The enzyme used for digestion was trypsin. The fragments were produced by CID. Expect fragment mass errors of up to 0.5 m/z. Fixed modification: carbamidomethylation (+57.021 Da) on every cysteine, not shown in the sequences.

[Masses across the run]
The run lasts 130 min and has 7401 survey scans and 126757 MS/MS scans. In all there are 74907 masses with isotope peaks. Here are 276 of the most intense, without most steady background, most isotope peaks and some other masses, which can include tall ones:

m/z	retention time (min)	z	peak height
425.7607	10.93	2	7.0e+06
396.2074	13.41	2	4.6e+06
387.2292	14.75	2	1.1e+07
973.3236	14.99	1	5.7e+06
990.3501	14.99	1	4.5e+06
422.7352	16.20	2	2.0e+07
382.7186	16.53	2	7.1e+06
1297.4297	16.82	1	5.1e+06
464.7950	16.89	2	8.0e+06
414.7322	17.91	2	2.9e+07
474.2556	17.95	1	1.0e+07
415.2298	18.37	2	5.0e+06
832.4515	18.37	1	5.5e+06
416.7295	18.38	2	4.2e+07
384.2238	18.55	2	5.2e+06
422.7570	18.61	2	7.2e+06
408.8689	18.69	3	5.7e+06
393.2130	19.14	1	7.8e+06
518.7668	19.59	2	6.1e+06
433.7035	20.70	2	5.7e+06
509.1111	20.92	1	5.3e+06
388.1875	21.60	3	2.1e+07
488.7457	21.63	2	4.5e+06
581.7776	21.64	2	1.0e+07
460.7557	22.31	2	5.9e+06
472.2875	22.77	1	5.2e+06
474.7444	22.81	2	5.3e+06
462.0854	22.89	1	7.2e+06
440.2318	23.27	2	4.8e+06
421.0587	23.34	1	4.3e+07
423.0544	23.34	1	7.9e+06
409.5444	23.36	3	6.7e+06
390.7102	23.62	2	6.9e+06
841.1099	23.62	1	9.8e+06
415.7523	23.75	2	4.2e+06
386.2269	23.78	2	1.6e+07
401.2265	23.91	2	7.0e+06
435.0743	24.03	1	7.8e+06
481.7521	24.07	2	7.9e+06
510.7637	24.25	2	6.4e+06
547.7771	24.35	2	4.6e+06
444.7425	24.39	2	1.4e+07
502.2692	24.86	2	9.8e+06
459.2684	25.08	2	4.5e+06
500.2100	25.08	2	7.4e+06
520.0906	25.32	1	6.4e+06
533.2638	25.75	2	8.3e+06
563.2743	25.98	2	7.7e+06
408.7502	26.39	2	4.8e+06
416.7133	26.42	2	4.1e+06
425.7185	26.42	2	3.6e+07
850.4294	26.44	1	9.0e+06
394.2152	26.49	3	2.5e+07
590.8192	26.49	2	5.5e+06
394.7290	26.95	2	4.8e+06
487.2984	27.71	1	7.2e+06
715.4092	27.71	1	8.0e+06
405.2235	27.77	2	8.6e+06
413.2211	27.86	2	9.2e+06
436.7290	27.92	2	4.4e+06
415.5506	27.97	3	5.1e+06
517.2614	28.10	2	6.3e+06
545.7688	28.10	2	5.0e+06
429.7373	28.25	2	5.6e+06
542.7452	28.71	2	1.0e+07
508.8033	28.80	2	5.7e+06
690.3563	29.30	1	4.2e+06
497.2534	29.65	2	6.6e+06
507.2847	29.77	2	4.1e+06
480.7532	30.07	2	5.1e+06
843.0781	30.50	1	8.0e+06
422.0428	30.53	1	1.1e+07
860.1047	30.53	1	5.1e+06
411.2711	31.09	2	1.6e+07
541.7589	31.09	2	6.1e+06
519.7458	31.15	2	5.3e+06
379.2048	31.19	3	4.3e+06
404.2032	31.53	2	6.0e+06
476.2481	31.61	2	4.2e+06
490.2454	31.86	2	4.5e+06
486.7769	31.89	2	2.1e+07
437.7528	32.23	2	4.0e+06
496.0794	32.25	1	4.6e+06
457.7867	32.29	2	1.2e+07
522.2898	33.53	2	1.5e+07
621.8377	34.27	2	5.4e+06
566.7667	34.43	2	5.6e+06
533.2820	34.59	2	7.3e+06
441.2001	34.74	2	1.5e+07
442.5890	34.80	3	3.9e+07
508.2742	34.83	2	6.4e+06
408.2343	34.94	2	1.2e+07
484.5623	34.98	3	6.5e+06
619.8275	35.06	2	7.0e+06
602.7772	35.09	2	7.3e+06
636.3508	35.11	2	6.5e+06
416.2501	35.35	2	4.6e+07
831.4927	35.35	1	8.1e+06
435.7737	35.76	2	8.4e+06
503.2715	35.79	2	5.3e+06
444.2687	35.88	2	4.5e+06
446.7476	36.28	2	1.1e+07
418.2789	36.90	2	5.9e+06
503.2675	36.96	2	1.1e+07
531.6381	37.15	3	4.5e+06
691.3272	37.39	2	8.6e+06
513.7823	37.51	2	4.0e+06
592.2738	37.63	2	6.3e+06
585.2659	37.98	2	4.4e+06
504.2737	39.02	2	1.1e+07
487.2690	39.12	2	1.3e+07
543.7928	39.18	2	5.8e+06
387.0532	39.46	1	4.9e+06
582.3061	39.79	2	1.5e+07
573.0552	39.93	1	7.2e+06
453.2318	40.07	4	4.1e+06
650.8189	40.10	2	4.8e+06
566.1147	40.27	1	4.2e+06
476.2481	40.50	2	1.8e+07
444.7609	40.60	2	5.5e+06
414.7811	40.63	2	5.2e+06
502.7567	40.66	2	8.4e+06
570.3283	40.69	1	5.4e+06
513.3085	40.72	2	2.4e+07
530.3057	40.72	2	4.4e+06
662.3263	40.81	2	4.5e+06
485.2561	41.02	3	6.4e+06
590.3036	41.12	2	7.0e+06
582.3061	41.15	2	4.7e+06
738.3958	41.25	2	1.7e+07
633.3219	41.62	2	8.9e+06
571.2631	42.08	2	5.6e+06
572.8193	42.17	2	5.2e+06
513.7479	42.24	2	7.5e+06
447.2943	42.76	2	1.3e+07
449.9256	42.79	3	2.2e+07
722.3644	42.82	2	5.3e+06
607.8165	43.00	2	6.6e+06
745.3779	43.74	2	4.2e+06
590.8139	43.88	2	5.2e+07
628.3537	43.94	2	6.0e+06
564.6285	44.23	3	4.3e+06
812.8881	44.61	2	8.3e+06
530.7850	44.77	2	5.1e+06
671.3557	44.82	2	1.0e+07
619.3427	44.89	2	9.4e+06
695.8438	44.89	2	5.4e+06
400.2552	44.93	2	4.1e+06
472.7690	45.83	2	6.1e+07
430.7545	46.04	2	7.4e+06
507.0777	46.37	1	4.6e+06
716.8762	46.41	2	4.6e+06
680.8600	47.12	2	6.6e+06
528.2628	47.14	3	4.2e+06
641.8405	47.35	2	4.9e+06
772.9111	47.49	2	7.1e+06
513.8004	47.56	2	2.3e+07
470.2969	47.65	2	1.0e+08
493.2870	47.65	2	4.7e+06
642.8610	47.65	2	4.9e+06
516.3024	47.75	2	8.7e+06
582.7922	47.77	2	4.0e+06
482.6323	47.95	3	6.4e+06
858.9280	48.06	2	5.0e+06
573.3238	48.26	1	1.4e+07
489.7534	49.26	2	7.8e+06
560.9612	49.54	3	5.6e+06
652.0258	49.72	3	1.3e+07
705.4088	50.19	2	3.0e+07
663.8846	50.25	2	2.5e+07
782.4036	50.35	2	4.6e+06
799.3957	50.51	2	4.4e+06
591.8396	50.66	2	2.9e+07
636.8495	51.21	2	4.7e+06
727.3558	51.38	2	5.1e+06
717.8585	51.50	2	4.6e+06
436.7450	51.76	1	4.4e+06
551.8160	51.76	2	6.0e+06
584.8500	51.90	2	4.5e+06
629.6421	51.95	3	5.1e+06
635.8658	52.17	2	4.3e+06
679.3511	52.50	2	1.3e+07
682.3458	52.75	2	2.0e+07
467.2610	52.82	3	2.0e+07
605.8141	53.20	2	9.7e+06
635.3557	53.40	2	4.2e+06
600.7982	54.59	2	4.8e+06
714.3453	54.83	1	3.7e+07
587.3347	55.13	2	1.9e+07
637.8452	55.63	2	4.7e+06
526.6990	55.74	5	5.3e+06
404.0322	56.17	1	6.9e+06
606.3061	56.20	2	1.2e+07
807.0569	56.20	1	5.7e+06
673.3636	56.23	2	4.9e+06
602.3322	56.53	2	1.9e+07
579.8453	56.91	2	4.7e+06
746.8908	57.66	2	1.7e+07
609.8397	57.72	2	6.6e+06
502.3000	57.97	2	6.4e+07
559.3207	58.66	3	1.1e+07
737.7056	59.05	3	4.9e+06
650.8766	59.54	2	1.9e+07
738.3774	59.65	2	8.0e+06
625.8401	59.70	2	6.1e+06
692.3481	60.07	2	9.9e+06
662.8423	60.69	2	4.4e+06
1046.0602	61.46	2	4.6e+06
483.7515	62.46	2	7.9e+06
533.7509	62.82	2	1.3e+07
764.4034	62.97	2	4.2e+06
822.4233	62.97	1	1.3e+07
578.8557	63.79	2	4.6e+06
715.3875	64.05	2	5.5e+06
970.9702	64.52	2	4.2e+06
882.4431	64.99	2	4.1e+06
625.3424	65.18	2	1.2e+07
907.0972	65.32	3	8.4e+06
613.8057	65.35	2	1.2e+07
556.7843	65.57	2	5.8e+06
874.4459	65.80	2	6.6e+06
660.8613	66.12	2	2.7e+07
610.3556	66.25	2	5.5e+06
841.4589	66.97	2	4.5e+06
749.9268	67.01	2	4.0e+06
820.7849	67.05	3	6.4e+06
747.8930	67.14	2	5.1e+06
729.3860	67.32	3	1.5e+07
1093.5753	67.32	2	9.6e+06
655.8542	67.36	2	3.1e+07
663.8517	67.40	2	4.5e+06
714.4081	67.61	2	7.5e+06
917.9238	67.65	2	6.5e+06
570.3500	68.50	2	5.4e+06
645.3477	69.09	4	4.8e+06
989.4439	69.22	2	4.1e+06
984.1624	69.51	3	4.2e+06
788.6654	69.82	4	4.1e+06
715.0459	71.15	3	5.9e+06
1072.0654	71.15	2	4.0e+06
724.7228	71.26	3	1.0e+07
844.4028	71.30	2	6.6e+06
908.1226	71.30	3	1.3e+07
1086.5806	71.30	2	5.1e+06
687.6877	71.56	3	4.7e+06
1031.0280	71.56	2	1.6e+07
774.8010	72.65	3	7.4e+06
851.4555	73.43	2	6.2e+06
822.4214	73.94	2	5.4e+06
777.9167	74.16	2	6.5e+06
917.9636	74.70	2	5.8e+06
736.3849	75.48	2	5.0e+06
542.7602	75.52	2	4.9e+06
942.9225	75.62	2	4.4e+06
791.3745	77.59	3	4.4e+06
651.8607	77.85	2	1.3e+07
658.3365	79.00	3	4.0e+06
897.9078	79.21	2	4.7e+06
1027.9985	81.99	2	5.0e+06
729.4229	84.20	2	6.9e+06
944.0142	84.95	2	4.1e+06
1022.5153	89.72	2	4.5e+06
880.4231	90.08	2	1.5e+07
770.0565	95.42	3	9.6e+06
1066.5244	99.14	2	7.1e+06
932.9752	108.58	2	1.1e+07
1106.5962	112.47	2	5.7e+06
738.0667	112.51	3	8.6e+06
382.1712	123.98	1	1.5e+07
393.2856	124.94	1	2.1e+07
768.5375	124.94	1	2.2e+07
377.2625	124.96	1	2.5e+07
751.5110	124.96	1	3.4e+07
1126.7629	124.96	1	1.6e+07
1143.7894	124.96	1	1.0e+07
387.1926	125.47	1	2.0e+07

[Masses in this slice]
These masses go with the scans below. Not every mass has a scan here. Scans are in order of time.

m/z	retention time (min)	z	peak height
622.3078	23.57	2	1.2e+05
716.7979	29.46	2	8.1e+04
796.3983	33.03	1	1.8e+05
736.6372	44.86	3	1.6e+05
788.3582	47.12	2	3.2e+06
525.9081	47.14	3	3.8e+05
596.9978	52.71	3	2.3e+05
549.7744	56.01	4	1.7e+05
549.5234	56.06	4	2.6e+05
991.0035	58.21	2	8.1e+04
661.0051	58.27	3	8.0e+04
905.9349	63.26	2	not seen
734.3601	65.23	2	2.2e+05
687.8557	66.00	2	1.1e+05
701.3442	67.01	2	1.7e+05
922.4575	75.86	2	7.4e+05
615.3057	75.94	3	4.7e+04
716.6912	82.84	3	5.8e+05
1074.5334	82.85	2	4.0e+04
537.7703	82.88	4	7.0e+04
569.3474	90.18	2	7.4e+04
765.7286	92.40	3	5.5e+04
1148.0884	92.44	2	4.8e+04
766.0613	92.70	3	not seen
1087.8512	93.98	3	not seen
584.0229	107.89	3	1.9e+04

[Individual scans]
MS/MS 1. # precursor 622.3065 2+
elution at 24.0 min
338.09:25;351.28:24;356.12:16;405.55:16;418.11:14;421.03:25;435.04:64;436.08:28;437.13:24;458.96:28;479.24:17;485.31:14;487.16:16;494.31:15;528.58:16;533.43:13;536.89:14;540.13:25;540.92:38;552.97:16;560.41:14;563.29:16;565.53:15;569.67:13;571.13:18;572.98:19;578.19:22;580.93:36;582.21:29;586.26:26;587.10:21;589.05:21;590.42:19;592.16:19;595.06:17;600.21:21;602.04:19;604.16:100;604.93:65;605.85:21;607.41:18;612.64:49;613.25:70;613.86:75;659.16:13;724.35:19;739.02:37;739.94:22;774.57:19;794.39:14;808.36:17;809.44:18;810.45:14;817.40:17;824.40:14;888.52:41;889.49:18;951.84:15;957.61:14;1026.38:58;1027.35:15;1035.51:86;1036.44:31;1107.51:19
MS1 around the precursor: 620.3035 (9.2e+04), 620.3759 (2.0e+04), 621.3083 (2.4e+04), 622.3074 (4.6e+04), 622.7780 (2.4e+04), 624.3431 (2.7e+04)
Rank 1: HAFAQENLDAK
P(correct): 70%
Runners-up: none
Peak assignments: 338.09 (b3-H2O), 356.12 (b3), 560.41 (y5), 613.25 (p-H2O++), 817.40 (y7), 888.52 (y8), 889.49 (y8 M+1), 1026.38 (b9), 1027.35 (b9 M+1), 1035.51 (y9), 1036.44 (y9 M+1)

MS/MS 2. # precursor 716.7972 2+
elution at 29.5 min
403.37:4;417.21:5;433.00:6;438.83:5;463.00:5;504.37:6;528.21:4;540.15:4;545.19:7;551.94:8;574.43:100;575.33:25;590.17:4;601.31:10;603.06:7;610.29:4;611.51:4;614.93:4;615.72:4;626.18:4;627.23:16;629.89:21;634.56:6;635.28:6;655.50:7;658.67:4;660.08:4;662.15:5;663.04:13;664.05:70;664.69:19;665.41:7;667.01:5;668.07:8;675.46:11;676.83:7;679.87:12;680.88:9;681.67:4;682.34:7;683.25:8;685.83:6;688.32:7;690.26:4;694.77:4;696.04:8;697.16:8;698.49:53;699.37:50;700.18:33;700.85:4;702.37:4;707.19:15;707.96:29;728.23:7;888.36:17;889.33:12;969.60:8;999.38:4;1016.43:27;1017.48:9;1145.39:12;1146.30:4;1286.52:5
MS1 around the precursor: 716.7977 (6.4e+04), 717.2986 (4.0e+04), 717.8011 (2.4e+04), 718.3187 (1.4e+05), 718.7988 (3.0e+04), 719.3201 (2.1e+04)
Rank 1: SSIEQCTSDYDK
P(correct): 99%
Runners-up: none
Peak assignments: 417.21 (b4), 528.21 (b5-NH3), 540.15 (y4), 545.19 (b5), 610.29 (y5-NH3), 627.23 (y5), 629.89 (y10++), 688.32 (b6-NH3), 707.96 (p-H2O++), 728.23 (y6), 888.36 (y7), 889.33 (y7 M+1), 999.38 (y8-NH3), 1016.43 (y8), 1017.48 (y8 M+1), 1145.39 (y9), 1146.30 (y9 M+1), 1286.52 (b11)

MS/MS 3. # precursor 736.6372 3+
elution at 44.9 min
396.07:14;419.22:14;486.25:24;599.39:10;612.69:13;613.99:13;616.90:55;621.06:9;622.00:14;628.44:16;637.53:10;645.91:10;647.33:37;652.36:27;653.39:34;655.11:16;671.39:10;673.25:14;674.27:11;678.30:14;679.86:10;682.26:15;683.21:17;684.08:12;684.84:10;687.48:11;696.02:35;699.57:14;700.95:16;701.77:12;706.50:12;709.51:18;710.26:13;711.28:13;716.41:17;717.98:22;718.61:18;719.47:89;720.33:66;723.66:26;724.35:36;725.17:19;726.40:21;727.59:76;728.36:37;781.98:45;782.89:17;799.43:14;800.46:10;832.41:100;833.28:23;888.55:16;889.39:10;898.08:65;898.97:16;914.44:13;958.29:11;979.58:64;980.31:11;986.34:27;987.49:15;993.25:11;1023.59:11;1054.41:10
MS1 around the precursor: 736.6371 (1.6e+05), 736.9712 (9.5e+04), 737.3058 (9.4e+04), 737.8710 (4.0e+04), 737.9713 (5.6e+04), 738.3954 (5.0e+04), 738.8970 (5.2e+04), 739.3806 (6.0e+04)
Rank 1: YSYMTVCAPSCHDCSTLR
P(correct): 90%
Runners-up: none
Peak assignments: 616.90 (y10++), 653.39 (y16+++), 781.98 (y13++), 832.41 (y14++), 888.55 (y7), 889.39 (y7 M+1), 898.08 (y15++), 979.58 (y16++)

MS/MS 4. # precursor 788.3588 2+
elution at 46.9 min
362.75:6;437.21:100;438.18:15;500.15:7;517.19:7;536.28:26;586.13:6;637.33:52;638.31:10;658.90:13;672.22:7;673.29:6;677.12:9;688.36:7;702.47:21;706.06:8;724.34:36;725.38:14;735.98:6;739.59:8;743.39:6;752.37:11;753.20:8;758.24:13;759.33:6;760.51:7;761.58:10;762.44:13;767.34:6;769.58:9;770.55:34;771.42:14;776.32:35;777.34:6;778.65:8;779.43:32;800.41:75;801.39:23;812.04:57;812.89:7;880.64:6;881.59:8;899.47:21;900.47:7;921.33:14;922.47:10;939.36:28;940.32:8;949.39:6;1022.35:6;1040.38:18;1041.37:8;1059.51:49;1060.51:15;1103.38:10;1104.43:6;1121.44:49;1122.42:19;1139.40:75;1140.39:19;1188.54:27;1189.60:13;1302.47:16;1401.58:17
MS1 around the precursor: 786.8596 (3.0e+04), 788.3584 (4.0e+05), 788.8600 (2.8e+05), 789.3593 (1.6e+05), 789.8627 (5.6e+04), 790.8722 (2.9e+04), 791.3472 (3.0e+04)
Rank 1: GDSQECVYTVYVR
P(correct): 99%
Runners-up: none
Peak assignments: 437.21 (y3), 438.18 (y3 M+1), 500.15 (b5-NH3), 517.19 (b5), 536.28 (y4), 637.33 (y5), 638.31 (y5 M+1), 658.90 (y10++), 677.12 (b6), 702.47 (y11++), 758.24 (b7-H2O), 776.32 (b7), 777.34 (b7 M+1), 779.43 (p-H2O++), 800.41 (y6), 801.39 (y6 M+1), 899.47 (y7), 900.47 (y7 M+1), 921.33 (b8-H2O), 922.47 (b8-H2O M+1), 939.36 (b8), 940.32 (b8 M+1), 1022.35 (b9-H2O), 1040.38 (b9), 1041.37 (b9 M+1), 1059.51 (y8), 1060.51 (y8 M+1), 1121.44 (b10-H2O), 1139.40 (b10), 1140.39 (b10 M+1), 1188.54 (y9), 1189.60 (y9 M+1), 1302.47 (b11), 1401.58 (b12)

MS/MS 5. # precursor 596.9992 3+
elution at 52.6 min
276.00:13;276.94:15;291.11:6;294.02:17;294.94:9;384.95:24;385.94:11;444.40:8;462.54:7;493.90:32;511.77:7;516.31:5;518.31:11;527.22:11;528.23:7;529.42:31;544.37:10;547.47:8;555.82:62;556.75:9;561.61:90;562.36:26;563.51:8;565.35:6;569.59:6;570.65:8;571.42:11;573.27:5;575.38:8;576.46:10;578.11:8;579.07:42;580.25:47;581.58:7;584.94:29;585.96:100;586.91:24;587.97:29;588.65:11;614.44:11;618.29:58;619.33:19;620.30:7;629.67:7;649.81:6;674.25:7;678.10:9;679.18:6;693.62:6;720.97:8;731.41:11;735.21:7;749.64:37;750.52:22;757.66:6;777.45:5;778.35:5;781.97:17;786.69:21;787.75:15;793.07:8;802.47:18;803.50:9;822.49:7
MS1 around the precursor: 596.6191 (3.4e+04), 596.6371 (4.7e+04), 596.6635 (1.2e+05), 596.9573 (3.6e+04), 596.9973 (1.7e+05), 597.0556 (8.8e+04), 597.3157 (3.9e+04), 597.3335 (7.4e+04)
Rank 1: RPSTFLNAVALGNVGSGK isolated at M+1
P(correct): 99%
Runners-up: none
Peak assignments: 291.11 (y3), 444.40 (b8++), 493.90 (b9++), 529.42 (b10++), 561.61 (y6), 585.96 (b11++), 614.44 (b12++), 618.29 (y7), 619.33 (y7 M+1), 720.97 (b14++), 731.41 (y8), 749.64 (b15++), 793.07 (b16++), 802.47 (y9), 803.50 (y9 M+1)

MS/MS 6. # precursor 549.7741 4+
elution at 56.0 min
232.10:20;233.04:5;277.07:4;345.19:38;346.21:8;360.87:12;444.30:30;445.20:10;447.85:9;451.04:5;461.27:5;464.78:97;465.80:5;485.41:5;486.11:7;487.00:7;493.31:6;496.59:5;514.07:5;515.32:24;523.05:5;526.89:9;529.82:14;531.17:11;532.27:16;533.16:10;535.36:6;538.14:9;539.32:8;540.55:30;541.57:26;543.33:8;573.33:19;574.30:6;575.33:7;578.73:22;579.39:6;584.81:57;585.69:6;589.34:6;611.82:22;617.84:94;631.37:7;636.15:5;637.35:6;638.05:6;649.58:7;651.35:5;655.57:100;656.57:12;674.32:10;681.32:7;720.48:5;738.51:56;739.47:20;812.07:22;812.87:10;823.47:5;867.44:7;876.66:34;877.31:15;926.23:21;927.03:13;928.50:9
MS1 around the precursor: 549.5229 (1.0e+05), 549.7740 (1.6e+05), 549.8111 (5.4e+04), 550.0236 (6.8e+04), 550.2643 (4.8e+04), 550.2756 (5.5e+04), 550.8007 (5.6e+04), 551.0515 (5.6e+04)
Rank 1: VHLGDTPHSLSESDFEVLGR isolated at M+1
P(correct): 90%
Runners-up: none
Peak assignments: 232.10 (y2), 345.19 (y3), 360.87 (b7++ or y6++), 444.30 (y4), 445.20 (y4 M+1), 573.33 (y5), 574.30 (y5 M+1), 584.81 (b16+++), 617.84 (b17+++), 637.35 (b12++), 655.57 (b18+++), 738.51 (y13++ or b14++), 812.07 (b15++), 876.66 (b16++)

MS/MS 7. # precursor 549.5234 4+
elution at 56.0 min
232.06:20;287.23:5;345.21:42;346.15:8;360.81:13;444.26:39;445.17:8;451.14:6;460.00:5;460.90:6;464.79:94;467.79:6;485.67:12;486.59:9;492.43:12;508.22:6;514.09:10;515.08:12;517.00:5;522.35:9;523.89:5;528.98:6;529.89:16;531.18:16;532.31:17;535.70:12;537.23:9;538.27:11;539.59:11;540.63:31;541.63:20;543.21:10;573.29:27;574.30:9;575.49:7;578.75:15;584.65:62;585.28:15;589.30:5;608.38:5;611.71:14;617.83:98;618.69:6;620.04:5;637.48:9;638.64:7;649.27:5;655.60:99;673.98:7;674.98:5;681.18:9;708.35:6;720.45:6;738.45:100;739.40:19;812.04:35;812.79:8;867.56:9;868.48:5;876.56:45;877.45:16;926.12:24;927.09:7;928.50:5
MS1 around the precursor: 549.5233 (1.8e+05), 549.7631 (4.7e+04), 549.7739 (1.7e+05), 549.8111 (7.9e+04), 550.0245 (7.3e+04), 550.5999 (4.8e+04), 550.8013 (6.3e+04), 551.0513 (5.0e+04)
Rank 1: VHLGDTPHSLSESDFEVLGR
P(correct): 99%
Runners-up: none
Peak assignments: 232.06 (y2), 287.23 (y5++), 345.21 (y3), 360.81 (b7++ or y6++), 444.26 (y4), 445.17 (y4 M+1), 522.35 (b5), 573.29 (y5), 574.30 (y5 M+1), 584.65 (b16+++), 617.83 (b17+++), 637.48 (b12++), 655.60 (b18+++), 681.18 (b13++), 738.45 (y13++ or b14++), 812.04 (b15++), 867.56 (b16-H2O++), 876.56 (b16++), 926.12 (b17++)

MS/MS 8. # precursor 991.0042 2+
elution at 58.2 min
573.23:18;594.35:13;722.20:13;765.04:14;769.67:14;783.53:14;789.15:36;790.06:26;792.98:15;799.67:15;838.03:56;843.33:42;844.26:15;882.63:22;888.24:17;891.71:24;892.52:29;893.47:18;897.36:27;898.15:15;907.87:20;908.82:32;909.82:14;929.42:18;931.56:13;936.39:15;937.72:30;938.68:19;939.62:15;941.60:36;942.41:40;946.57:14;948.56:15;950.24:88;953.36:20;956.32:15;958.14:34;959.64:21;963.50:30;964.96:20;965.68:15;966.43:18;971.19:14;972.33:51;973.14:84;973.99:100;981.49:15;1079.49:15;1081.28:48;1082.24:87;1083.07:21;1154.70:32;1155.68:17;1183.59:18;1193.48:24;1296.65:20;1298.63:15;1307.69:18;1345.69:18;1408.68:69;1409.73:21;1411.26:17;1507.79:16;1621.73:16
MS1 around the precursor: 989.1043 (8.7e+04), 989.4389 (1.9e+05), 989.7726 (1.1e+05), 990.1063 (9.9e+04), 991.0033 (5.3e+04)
Rank 1: VVQFVTNNEDLQAYAAAK
P(correct): 99%
Runners-up: none
Peak assignments: 573.23 (b5), 594.35 (y6), 722.20 (y7), 941.60 (y17++), 950.24 (y9), 1079.49 (y10), 1193.48 (y11), 1307.69 (y12), 1408.68 (y13), 1409.73 (y13 M+1), 1507.79 (y14), 1621.73 (b14)

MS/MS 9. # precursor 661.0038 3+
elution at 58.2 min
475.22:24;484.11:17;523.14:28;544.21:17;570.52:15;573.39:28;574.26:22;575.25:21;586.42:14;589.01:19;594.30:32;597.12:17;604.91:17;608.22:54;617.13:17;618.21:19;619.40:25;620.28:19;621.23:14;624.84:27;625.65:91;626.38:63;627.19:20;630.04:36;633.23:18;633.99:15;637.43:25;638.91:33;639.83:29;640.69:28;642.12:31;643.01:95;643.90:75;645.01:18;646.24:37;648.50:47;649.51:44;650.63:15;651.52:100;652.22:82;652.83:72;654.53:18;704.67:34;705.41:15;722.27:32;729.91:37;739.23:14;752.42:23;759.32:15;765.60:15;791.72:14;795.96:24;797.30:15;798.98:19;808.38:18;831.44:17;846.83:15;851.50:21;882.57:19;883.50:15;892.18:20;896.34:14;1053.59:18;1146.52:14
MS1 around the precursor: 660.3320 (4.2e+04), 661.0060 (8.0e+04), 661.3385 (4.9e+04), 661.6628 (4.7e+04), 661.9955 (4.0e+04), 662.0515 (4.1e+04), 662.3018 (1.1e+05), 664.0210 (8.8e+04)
Same neutral mass as scan 8, at another charge and at about the same time. Shared peaks include scan 8's b5, y6 and y7.
Rank 1: VVQFVTNNEDLQAYAAAK
P(correct): 90%
Runners-up: none
Peak assignments: 523.14 (y5), 573.39 (b5), 594.30 (y6), 630.04 (b11++), 654.53 (y12++), 704.67 (y13++), 722.27 (y7), 729.91 (b13++), 846.83 (b15++), 882.57 (b16++), 892.18 (y16++), 1146.52 (b10)

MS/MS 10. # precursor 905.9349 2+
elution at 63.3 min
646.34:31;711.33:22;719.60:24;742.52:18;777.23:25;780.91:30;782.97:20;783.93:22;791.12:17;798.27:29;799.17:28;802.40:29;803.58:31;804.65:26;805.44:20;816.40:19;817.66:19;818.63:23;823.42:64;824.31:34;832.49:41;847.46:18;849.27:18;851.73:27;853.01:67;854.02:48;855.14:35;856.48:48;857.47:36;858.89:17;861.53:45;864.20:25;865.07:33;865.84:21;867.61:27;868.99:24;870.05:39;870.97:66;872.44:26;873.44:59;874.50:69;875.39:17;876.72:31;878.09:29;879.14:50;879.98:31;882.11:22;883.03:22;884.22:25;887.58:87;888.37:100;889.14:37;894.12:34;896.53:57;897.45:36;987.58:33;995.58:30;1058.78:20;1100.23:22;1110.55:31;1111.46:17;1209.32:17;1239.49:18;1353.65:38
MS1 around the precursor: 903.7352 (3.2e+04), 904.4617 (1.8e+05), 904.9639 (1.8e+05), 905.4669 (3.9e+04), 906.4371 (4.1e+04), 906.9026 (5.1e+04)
Rank 1: LMNVNEDYGELSSIAR
P(correct): 90%
Runners-up: none
Peak assignments: 646.34 (y6), 783.93 (y14++), 798.27 (b7-H2O), 816.40 (b7), 832.49 (y8), 995.58 (y9), 1110.55 (y10), 1111.46 (y10 M+1), 1239.49 (y11), 1353.65 (y12)

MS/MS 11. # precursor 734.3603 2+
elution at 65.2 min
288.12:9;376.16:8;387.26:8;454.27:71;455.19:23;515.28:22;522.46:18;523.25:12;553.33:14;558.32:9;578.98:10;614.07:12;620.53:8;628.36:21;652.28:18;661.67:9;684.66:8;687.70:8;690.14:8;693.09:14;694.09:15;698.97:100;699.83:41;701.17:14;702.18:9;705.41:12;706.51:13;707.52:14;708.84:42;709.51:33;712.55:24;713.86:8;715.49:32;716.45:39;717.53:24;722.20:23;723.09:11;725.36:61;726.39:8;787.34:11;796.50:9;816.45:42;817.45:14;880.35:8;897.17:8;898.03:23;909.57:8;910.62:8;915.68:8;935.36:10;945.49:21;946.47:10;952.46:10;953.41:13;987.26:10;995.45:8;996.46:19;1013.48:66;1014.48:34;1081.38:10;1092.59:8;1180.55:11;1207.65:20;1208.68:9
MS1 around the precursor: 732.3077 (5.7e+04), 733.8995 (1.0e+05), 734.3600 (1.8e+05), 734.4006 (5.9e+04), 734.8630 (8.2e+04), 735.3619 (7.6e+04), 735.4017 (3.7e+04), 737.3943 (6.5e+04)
Rank 1: MEDFETSLQVLR
P(correct): 99%
Runners-up: none
Peak assignments: 288.12 (y2), 376.16 (b3), 387.26 (y3), 515.28 (y4), 628.36 (y5), 652.28 (b5), 715.49 (y6), 725.36 (p-H2O++), 816.45 (y7), 817.45 (y7 M+1), 935.36 (b8-H2O), 945.49 (y8), 946.47 (y8 M+1), 953.41 (b8), 1081.38 (b9), 1092.59 (y9), 1180.55 (b10), 1207.65 (y10), 1208.68 (y10 M+1)

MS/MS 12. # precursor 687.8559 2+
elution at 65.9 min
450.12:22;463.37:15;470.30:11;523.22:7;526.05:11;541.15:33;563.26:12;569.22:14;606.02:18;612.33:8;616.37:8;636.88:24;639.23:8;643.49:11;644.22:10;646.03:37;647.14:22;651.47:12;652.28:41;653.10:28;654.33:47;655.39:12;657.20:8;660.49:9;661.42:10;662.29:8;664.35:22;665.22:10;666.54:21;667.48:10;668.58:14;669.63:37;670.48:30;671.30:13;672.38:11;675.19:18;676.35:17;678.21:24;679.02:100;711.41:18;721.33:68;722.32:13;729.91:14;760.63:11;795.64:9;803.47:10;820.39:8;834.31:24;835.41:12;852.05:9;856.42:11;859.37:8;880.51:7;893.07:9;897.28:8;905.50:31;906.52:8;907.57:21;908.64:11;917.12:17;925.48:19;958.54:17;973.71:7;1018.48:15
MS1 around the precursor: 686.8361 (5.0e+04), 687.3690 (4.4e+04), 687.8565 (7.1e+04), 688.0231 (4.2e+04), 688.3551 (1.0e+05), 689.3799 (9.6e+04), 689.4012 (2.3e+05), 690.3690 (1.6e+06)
Rank 1: DGALLAIGTLCDR
P(correct): 99%
Runners-up: none
Peak assignments: 450.12 (y3), 470.30 (b5), 523.22 (b6-H2O), 541.15 (b6), 563.26 (y4), 654.33 (b7), 655.39 (b7 M+1), 664.35 (y5), 665.22 (y5 M+1), 679.02 (p-H2O++), 711.41 (b8), 721.33 (y6), 722.32 (y6 M+1), 834.31 (y7), 835.41 (y7 M+1), 905.50 (y8), 906.52 (y8 M+1), 907.57 (b10-H2O), 908.64 (b10-H2O M+1), 925.48 (b10), 1018.48 (y9)

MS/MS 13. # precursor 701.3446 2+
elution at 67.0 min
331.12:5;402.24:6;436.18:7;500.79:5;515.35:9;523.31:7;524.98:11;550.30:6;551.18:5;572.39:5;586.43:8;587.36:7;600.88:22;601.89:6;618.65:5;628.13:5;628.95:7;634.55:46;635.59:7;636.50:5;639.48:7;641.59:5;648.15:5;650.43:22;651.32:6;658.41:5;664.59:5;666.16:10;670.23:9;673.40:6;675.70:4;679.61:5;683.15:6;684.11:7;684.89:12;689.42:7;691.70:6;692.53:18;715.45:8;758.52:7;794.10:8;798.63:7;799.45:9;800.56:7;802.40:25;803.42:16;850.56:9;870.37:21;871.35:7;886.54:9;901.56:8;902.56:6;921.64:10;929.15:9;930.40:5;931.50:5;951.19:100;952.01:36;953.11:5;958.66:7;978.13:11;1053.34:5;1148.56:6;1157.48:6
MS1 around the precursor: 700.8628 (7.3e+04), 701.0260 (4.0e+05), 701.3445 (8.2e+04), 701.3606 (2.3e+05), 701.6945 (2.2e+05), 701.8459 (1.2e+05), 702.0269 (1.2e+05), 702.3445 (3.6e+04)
Rank 1: MLSSIAEFSGFGR
P(correct): 90%
Runners-up: none
Peak assignments: 436.18 (y4), 523.31 (y5), 670.23 (y6), 692.53 (p-H2O++), 799.45 (y7), 870.37 (y8), 871.35 (y8 M+1), 1157.48 (y11)

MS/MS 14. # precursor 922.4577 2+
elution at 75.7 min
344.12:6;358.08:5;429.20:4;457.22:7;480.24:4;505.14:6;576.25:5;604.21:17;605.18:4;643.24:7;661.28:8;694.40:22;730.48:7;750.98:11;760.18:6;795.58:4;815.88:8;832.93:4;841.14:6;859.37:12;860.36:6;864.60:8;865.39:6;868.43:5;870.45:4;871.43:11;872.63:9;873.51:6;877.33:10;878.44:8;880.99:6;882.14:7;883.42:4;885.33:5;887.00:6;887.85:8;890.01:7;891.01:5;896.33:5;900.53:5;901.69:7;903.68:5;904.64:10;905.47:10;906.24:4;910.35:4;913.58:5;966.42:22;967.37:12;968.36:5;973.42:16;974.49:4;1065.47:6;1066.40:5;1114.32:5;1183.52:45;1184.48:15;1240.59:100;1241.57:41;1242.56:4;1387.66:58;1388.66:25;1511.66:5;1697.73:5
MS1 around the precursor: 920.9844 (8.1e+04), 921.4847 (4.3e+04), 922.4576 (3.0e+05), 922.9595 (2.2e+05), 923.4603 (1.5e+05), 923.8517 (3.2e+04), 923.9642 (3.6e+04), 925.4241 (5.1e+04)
Rank 1: VDEIFGPINESYFSVK
P(correct): 99%
Runners-up: none
Peak assignments: 344.12 (b3), 429.20 (a4), 457.22 (b4), 480.24 (y4), 576.25 (a5), 604.21 (b5), 605.18 (b5 M+1), 661.28 (b6), 694.40 (y12++), 750.98 (y13++), 859.37 (y7), 860.36 (y7 M+1), 871.43 (b8), 913.58 (p-H2O++), 973.42 (y8), 974.49 (y8 M+1), 1183.52 (y10), 1240.59 (y11), 1241.57 (y11 M+1), 1387.66 (y12), 1388.66 (y12 M+1), 1511.66 (b13), 1697.73 (b15)

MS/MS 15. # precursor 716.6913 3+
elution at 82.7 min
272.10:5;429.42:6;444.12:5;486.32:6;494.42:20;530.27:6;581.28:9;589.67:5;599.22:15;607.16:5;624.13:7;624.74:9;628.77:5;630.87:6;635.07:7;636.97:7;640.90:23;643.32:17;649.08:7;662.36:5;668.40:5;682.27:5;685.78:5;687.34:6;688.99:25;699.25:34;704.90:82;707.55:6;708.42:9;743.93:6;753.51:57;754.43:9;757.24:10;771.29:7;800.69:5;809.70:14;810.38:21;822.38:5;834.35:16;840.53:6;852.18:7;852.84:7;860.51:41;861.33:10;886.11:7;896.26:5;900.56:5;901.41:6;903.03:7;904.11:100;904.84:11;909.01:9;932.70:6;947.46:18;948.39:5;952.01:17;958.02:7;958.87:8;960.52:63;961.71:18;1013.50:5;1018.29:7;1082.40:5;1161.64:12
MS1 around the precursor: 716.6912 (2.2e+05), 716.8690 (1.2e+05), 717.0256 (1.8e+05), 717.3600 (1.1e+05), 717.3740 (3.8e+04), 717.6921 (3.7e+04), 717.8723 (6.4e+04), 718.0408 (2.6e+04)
Rank 1: LDISTLEEFIHENYTAPR
P(correct): 99%
Runners-up: none
Peak assignments: 272.10 (y2), 429.42 (b4), 444.12 (y4), 494.42 (y8++), 530.27 (b5), 581.28 (b10++), 624.74 (y10++), 640.90 (y16+++ or b11-H2O++), 643.32 (b6), 688.99 (y11++), 753.51 (y12++), 771.29 (b13++), 810.38 (y13++), 852.84 (b14++), 860.51 (y14++), 901.41 (b8), 904.11 (y15++), 960.52 (y16++), 1018.29 (y17++), 1161.64 (b10)

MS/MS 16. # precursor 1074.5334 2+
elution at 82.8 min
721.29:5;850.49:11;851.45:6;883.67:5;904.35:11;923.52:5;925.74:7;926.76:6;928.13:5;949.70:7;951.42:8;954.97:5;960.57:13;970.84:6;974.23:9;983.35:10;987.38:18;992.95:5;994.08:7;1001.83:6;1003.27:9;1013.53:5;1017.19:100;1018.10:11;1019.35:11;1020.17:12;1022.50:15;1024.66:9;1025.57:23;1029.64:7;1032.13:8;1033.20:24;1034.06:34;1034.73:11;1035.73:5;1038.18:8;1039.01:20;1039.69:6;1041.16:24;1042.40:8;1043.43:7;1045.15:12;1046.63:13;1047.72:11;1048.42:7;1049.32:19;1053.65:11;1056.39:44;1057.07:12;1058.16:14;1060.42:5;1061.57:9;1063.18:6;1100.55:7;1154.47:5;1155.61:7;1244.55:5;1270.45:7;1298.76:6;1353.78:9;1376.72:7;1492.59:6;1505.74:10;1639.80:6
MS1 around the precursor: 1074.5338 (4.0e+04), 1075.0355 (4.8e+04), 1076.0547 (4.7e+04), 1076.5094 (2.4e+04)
Rank 1: LDISTLEEFIHENYTAPR
P(correct): 90%
Runners-up: none
Peak assignments: 721.29 (y6), 850.49 (y7), 851.45 (y7 M+1), 883.67 (b8-H2O), 904.35 (y15++), 960.57 (y16++), 987.38 (y8), 1048.42 (b9), 1100.55 (y9), 1298.76 (b11), 1376.72 (y11), 1505.74 (y12)

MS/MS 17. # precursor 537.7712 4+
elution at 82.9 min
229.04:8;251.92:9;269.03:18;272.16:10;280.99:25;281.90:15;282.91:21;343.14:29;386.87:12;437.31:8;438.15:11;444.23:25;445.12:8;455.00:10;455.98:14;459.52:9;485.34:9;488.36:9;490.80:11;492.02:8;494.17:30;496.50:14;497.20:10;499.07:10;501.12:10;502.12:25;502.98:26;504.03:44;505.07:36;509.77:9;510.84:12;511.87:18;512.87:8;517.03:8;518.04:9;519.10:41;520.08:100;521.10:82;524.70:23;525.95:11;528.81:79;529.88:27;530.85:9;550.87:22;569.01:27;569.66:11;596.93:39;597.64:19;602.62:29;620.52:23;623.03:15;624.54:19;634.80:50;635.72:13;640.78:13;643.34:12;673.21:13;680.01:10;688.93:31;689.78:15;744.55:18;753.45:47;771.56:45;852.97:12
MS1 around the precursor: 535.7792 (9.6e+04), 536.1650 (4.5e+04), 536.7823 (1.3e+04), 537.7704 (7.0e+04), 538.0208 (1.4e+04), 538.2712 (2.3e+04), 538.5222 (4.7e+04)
Same neutral mass as scan 15, at another charge and at about the same time. Recurring here: that scan's b13++, b14++, y2, y4, y8++, y10++, y11++ and y12++.
Rank 1: LDISTLEEFIHENYTAPR
P(correct): 99%
Runners-up: none
Peak assignments: 229.04 (b2), 272.16 (y2), 343.14 (y3), 444.23 (y4), 445.12 (y4 M+1), 494.17 (y8++), 524.70 (b9++), 550.87 (y9++), 624.54 (y10++), 640.78 (y16+++ or b11-H2O++), 643.34 (b6), 688.93 (y11++), 753.45 (y12++), 771.56 (b13++), 852.97 (b14++)

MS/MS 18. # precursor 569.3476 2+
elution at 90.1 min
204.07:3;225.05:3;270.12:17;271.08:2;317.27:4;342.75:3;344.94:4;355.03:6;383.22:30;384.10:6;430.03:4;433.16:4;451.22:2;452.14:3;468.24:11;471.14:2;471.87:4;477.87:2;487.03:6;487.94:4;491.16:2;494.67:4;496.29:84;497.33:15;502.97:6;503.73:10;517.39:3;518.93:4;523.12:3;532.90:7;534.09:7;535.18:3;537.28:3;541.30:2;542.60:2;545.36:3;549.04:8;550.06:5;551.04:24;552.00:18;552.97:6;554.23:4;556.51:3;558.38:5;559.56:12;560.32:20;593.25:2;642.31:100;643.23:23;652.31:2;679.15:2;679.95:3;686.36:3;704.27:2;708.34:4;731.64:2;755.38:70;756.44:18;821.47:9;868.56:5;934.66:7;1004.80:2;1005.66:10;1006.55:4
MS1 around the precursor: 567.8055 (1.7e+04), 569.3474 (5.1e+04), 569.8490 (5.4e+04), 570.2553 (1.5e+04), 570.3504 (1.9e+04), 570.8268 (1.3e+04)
Rank 1: GVLILPDILAN
P(correct): 99%
Runners-up: none
Peak assignments: 204.07 (y2), 270.12 (b3), 317.27 (y3), 383.22 (b4), 384.10 (b4 M+1), 496.29 (b5), 497.33 (b5 M+1), 560.32 (p-H2O++), 642.31 (y6), 643.23 (y6 M+1), 708.34 (b7), 755.38 (y7), 756.44 (y7 M+1), 821.47 (b8), 868.56 (y8), 934.66 (b9), 1005.66 (b10), 1006.55 (b10 M+1)

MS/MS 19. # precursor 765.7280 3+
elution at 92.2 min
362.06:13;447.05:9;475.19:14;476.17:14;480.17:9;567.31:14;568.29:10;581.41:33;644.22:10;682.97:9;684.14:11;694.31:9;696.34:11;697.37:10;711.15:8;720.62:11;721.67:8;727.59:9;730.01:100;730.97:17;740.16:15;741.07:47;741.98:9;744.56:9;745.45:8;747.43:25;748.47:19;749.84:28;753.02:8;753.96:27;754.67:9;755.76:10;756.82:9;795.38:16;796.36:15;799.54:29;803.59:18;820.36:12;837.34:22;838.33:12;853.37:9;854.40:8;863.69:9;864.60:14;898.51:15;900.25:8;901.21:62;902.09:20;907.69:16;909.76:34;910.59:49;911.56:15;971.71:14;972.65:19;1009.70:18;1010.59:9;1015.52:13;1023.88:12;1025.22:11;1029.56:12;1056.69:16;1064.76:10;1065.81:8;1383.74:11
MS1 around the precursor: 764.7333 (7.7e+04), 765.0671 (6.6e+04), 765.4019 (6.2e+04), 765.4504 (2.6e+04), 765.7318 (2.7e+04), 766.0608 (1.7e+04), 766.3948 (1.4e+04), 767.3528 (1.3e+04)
Rank 1: VNFDITFPSIPCTLLSVDTR
P(correct): 90%
Runners-up: none
Peak assignments: 581.41 (y10++), 696.34 (b12++), 730.01 (y13++), 820.36 (b7-NH3), 837.34 (b7), 838.33 (b7 M+1), 910.59 (y16++)

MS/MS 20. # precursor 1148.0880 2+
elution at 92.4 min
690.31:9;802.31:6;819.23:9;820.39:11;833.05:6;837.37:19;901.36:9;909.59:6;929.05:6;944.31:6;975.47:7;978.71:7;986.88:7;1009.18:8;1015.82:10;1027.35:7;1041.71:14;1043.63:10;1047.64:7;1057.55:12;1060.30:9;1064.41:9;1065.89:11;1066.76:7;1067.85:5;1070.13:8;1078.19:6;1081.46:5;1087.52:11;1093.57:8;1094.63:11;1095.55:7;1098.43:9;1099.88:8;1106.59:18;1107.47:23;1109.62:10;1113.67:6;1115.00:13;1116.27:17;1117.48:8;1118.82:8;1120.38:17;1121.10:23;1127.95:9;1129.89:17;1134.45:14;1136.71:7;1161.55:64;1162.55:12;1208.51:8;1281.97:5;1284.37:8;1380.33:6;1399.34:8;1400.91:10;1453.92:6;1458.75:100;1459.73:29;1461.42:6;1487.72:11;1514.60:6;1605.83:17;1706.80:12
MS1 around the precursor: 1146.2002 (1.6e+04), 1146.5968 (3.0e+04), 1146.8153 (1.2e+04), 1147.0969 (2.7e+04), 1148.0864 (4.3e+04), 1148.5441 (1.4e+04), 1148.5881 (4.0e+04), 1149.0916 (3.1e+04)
Rank 1: VNFDITFPSIPCTLLSVDTR
P(correct): 90%
Runners-up: none
Peak assignments: 690.31 (y6 or b6), 820.39 (b7-NH3), 837.37 (b7), 1041.71 (y18++), 1064.41 (y9), 1098.43 (y19++), 1106.59 (a10), 1134.45 (b10), 1161.55 (y10), 1162.55 (y10 M+1), 1458.75 (y13), 1459.73 (y13 M+1), 1605.83 (y14), 1706.80 (y15)

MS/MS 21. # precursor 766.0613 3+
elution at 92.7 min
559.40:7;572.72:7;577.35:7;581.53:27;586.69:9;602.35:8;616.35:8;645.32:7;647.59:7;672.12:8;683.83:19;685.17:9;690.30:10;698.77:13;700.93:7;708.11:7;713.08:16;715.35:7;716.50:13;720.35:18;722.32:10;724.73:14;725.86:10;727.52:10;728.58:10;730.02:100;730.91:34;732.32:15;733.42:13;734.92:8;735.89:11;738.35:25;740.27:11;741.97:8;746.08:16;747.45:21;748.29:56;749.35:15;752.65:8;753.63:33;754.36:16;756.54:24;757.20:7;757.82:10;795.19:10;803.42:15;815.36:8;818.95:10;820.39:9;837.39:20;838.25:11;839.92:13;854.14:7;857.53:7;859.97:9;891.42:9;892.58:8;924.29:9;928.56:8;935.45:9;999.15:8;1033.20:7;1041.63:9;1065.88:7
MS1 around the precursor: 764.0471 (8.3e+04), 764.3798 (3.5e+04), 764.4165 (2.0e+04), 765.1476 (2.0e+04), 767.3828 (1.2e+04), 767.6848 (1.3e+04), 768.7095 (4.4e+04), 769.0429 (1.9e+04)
Rank 1: VNFDITFPSIPCTLLSVDTR isolated at M+1
P(correct): 80%
Runners-up: none
Peak assignments: 577.35 (y5), 581.53 (y10++), 616.35 (b11++), 690.30 (y6 or b6), 730.02 (y13++), 820.39 (b7-NH3), 837.39 (b7), 838.25 (b7 M+1), 854.14 (y15++), 859.97 (b15++), 1041.63 (y18++)

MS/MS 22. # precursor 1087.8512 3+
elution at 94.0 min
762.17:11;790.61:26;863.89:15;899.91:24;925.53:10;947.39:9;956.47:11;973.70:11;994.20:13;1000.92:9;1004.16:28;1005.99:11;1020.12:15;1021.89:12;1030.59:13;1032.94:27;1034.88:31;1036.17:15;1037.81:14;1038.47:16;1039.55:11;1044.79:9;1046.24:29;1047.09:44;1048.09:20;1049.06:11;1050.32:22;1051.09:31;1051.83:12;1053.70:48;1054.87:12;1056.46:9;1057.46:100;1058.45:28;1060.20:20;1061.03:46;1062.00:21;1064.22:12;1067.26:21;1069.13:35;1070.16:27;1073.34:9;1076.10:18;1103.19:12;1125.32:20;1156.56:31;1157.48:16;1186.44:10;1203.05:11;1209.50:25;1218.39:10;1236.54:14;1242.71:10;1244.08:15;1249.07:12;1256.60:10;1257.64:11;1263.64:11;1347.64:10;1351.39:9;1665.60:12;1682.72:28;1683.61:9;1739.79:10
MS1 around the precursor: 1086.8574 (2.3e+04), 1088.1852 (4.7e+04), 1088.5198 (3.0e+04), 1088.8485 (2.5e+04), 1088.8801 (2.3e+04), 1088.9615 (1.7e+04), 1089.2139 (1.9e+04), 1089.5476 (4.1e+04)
Rank 1: NVDNFFNENEQLAFGPGLVVPGIYYSDDK
P(correct): 90%
Runners-up: none
Peak assignments: 762.17 (y14++), 790.61 (y15++), 863.89 (y16++), 899.91 (y17++), 956.47 (y18++), 1004.16 (b18++), 1020.12 (y19++), 1053.70 (b19++), 1057.46 (y9), 1058.45 (y9 M+1), 1103.19 (b20++), 1156.56 (y10), 1157.48 (y10 M+1), 1236.54 (b23++), 1682.72 (b14), 1683.61 (b14 M+1), 1739.79 (b15)

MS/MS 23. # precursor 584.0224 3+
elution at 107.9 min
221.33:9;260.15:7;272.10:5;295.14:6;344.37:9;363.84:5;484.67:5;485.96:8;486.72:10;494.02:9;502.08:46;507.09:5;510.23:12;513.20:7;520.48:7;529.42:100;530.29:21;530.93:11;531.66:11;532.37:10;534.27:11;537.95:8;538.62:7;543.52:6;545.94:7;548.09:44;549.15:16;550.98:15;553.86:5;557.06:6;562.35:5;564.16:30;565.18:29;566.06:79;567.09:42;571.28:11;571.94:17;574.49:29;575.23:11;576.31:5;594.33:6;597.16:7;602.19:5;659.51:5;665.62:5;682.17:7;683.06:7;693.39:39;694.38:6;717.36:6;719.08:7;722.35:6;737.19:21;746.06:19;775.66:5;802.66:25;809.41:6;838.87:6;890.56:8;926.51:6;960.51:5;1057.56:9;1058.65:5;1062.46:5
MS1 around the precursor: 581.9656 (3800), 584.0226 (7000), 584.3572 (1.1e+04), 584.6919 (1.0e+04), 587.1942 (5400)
Rank 1: QALPALVPMLLETLLK
P(correct): 90%
Runners-up: none
Peak assignments: 260.15 (y2), 295.14 (b3-H2O), 529.42 (y9++), 574.49 (b11++), 594.33 (b6), 693.39 (b7), 694.38 (b7 M+1), 737.19 (b14-H2O++), 746.06 (b14++), 802.66 (b15++ or y15-H2O++), 960.51 (y8), 1057.56 (y9), 1058.65 (y9 M+1)

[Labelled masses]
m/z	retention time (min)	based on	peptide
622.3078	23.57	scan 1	HAFAQENLDAK (uncertain)
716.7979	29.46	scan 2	SSIEQCTSDYDK
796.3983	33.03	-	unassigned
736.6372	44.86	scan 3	YSYMTVCAPSCHDCSTLR
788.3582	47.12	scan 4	GDSQECVYTVYVR
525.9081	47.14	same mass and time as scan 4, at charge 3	GDSQECVYTVYVR
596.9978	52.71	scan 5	RPSTFLNAVALGNVGSGK isolated at M+1
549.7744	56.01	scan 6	VHLGDTPHSLSESDFEVLGR isolated at M+1
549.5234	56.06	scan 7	VHLGDTPHSLSESDFEVLGR
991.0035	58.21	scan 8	VVQFVTNNEDLQAYAAAK
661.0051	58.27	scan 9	VVQFVTNNEDLQAYAAAK
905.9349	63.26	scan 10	LMNVNEDYGELSSIAR
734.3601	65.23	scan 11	MEDFETSLQVLR
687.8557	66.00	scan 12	DGALLAIGTLCDR
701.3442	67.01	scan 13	MLSSIAEFSGFGR
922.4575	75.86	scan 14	VDEIFGPINESYFSVK
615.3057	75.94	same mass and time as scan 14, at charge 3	VDEIFGPINESYFSVK
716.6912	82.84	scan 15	LDISTLEEFIHENYTAPR
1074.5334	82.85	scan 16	LDISTLEEFIHENYTAPR
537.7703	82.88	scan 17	LDISTLEEFIHENYTAPR
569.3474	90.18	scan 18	GVLILPDILAN
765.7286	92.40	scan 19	VNFDITFPSIPCTLLSVDTR
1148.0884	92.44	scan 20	VNFDITFPSIPCTLLSVDTR
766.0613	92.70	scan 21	VNFDITFPSIPCTLLSVDTR isolated at M+1 (uncertain)
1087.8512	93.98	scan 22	NVDNFFNENEQLAFGPGLVVPGIYYSDDK
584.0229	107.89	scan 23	QALPALVPMLLETLLK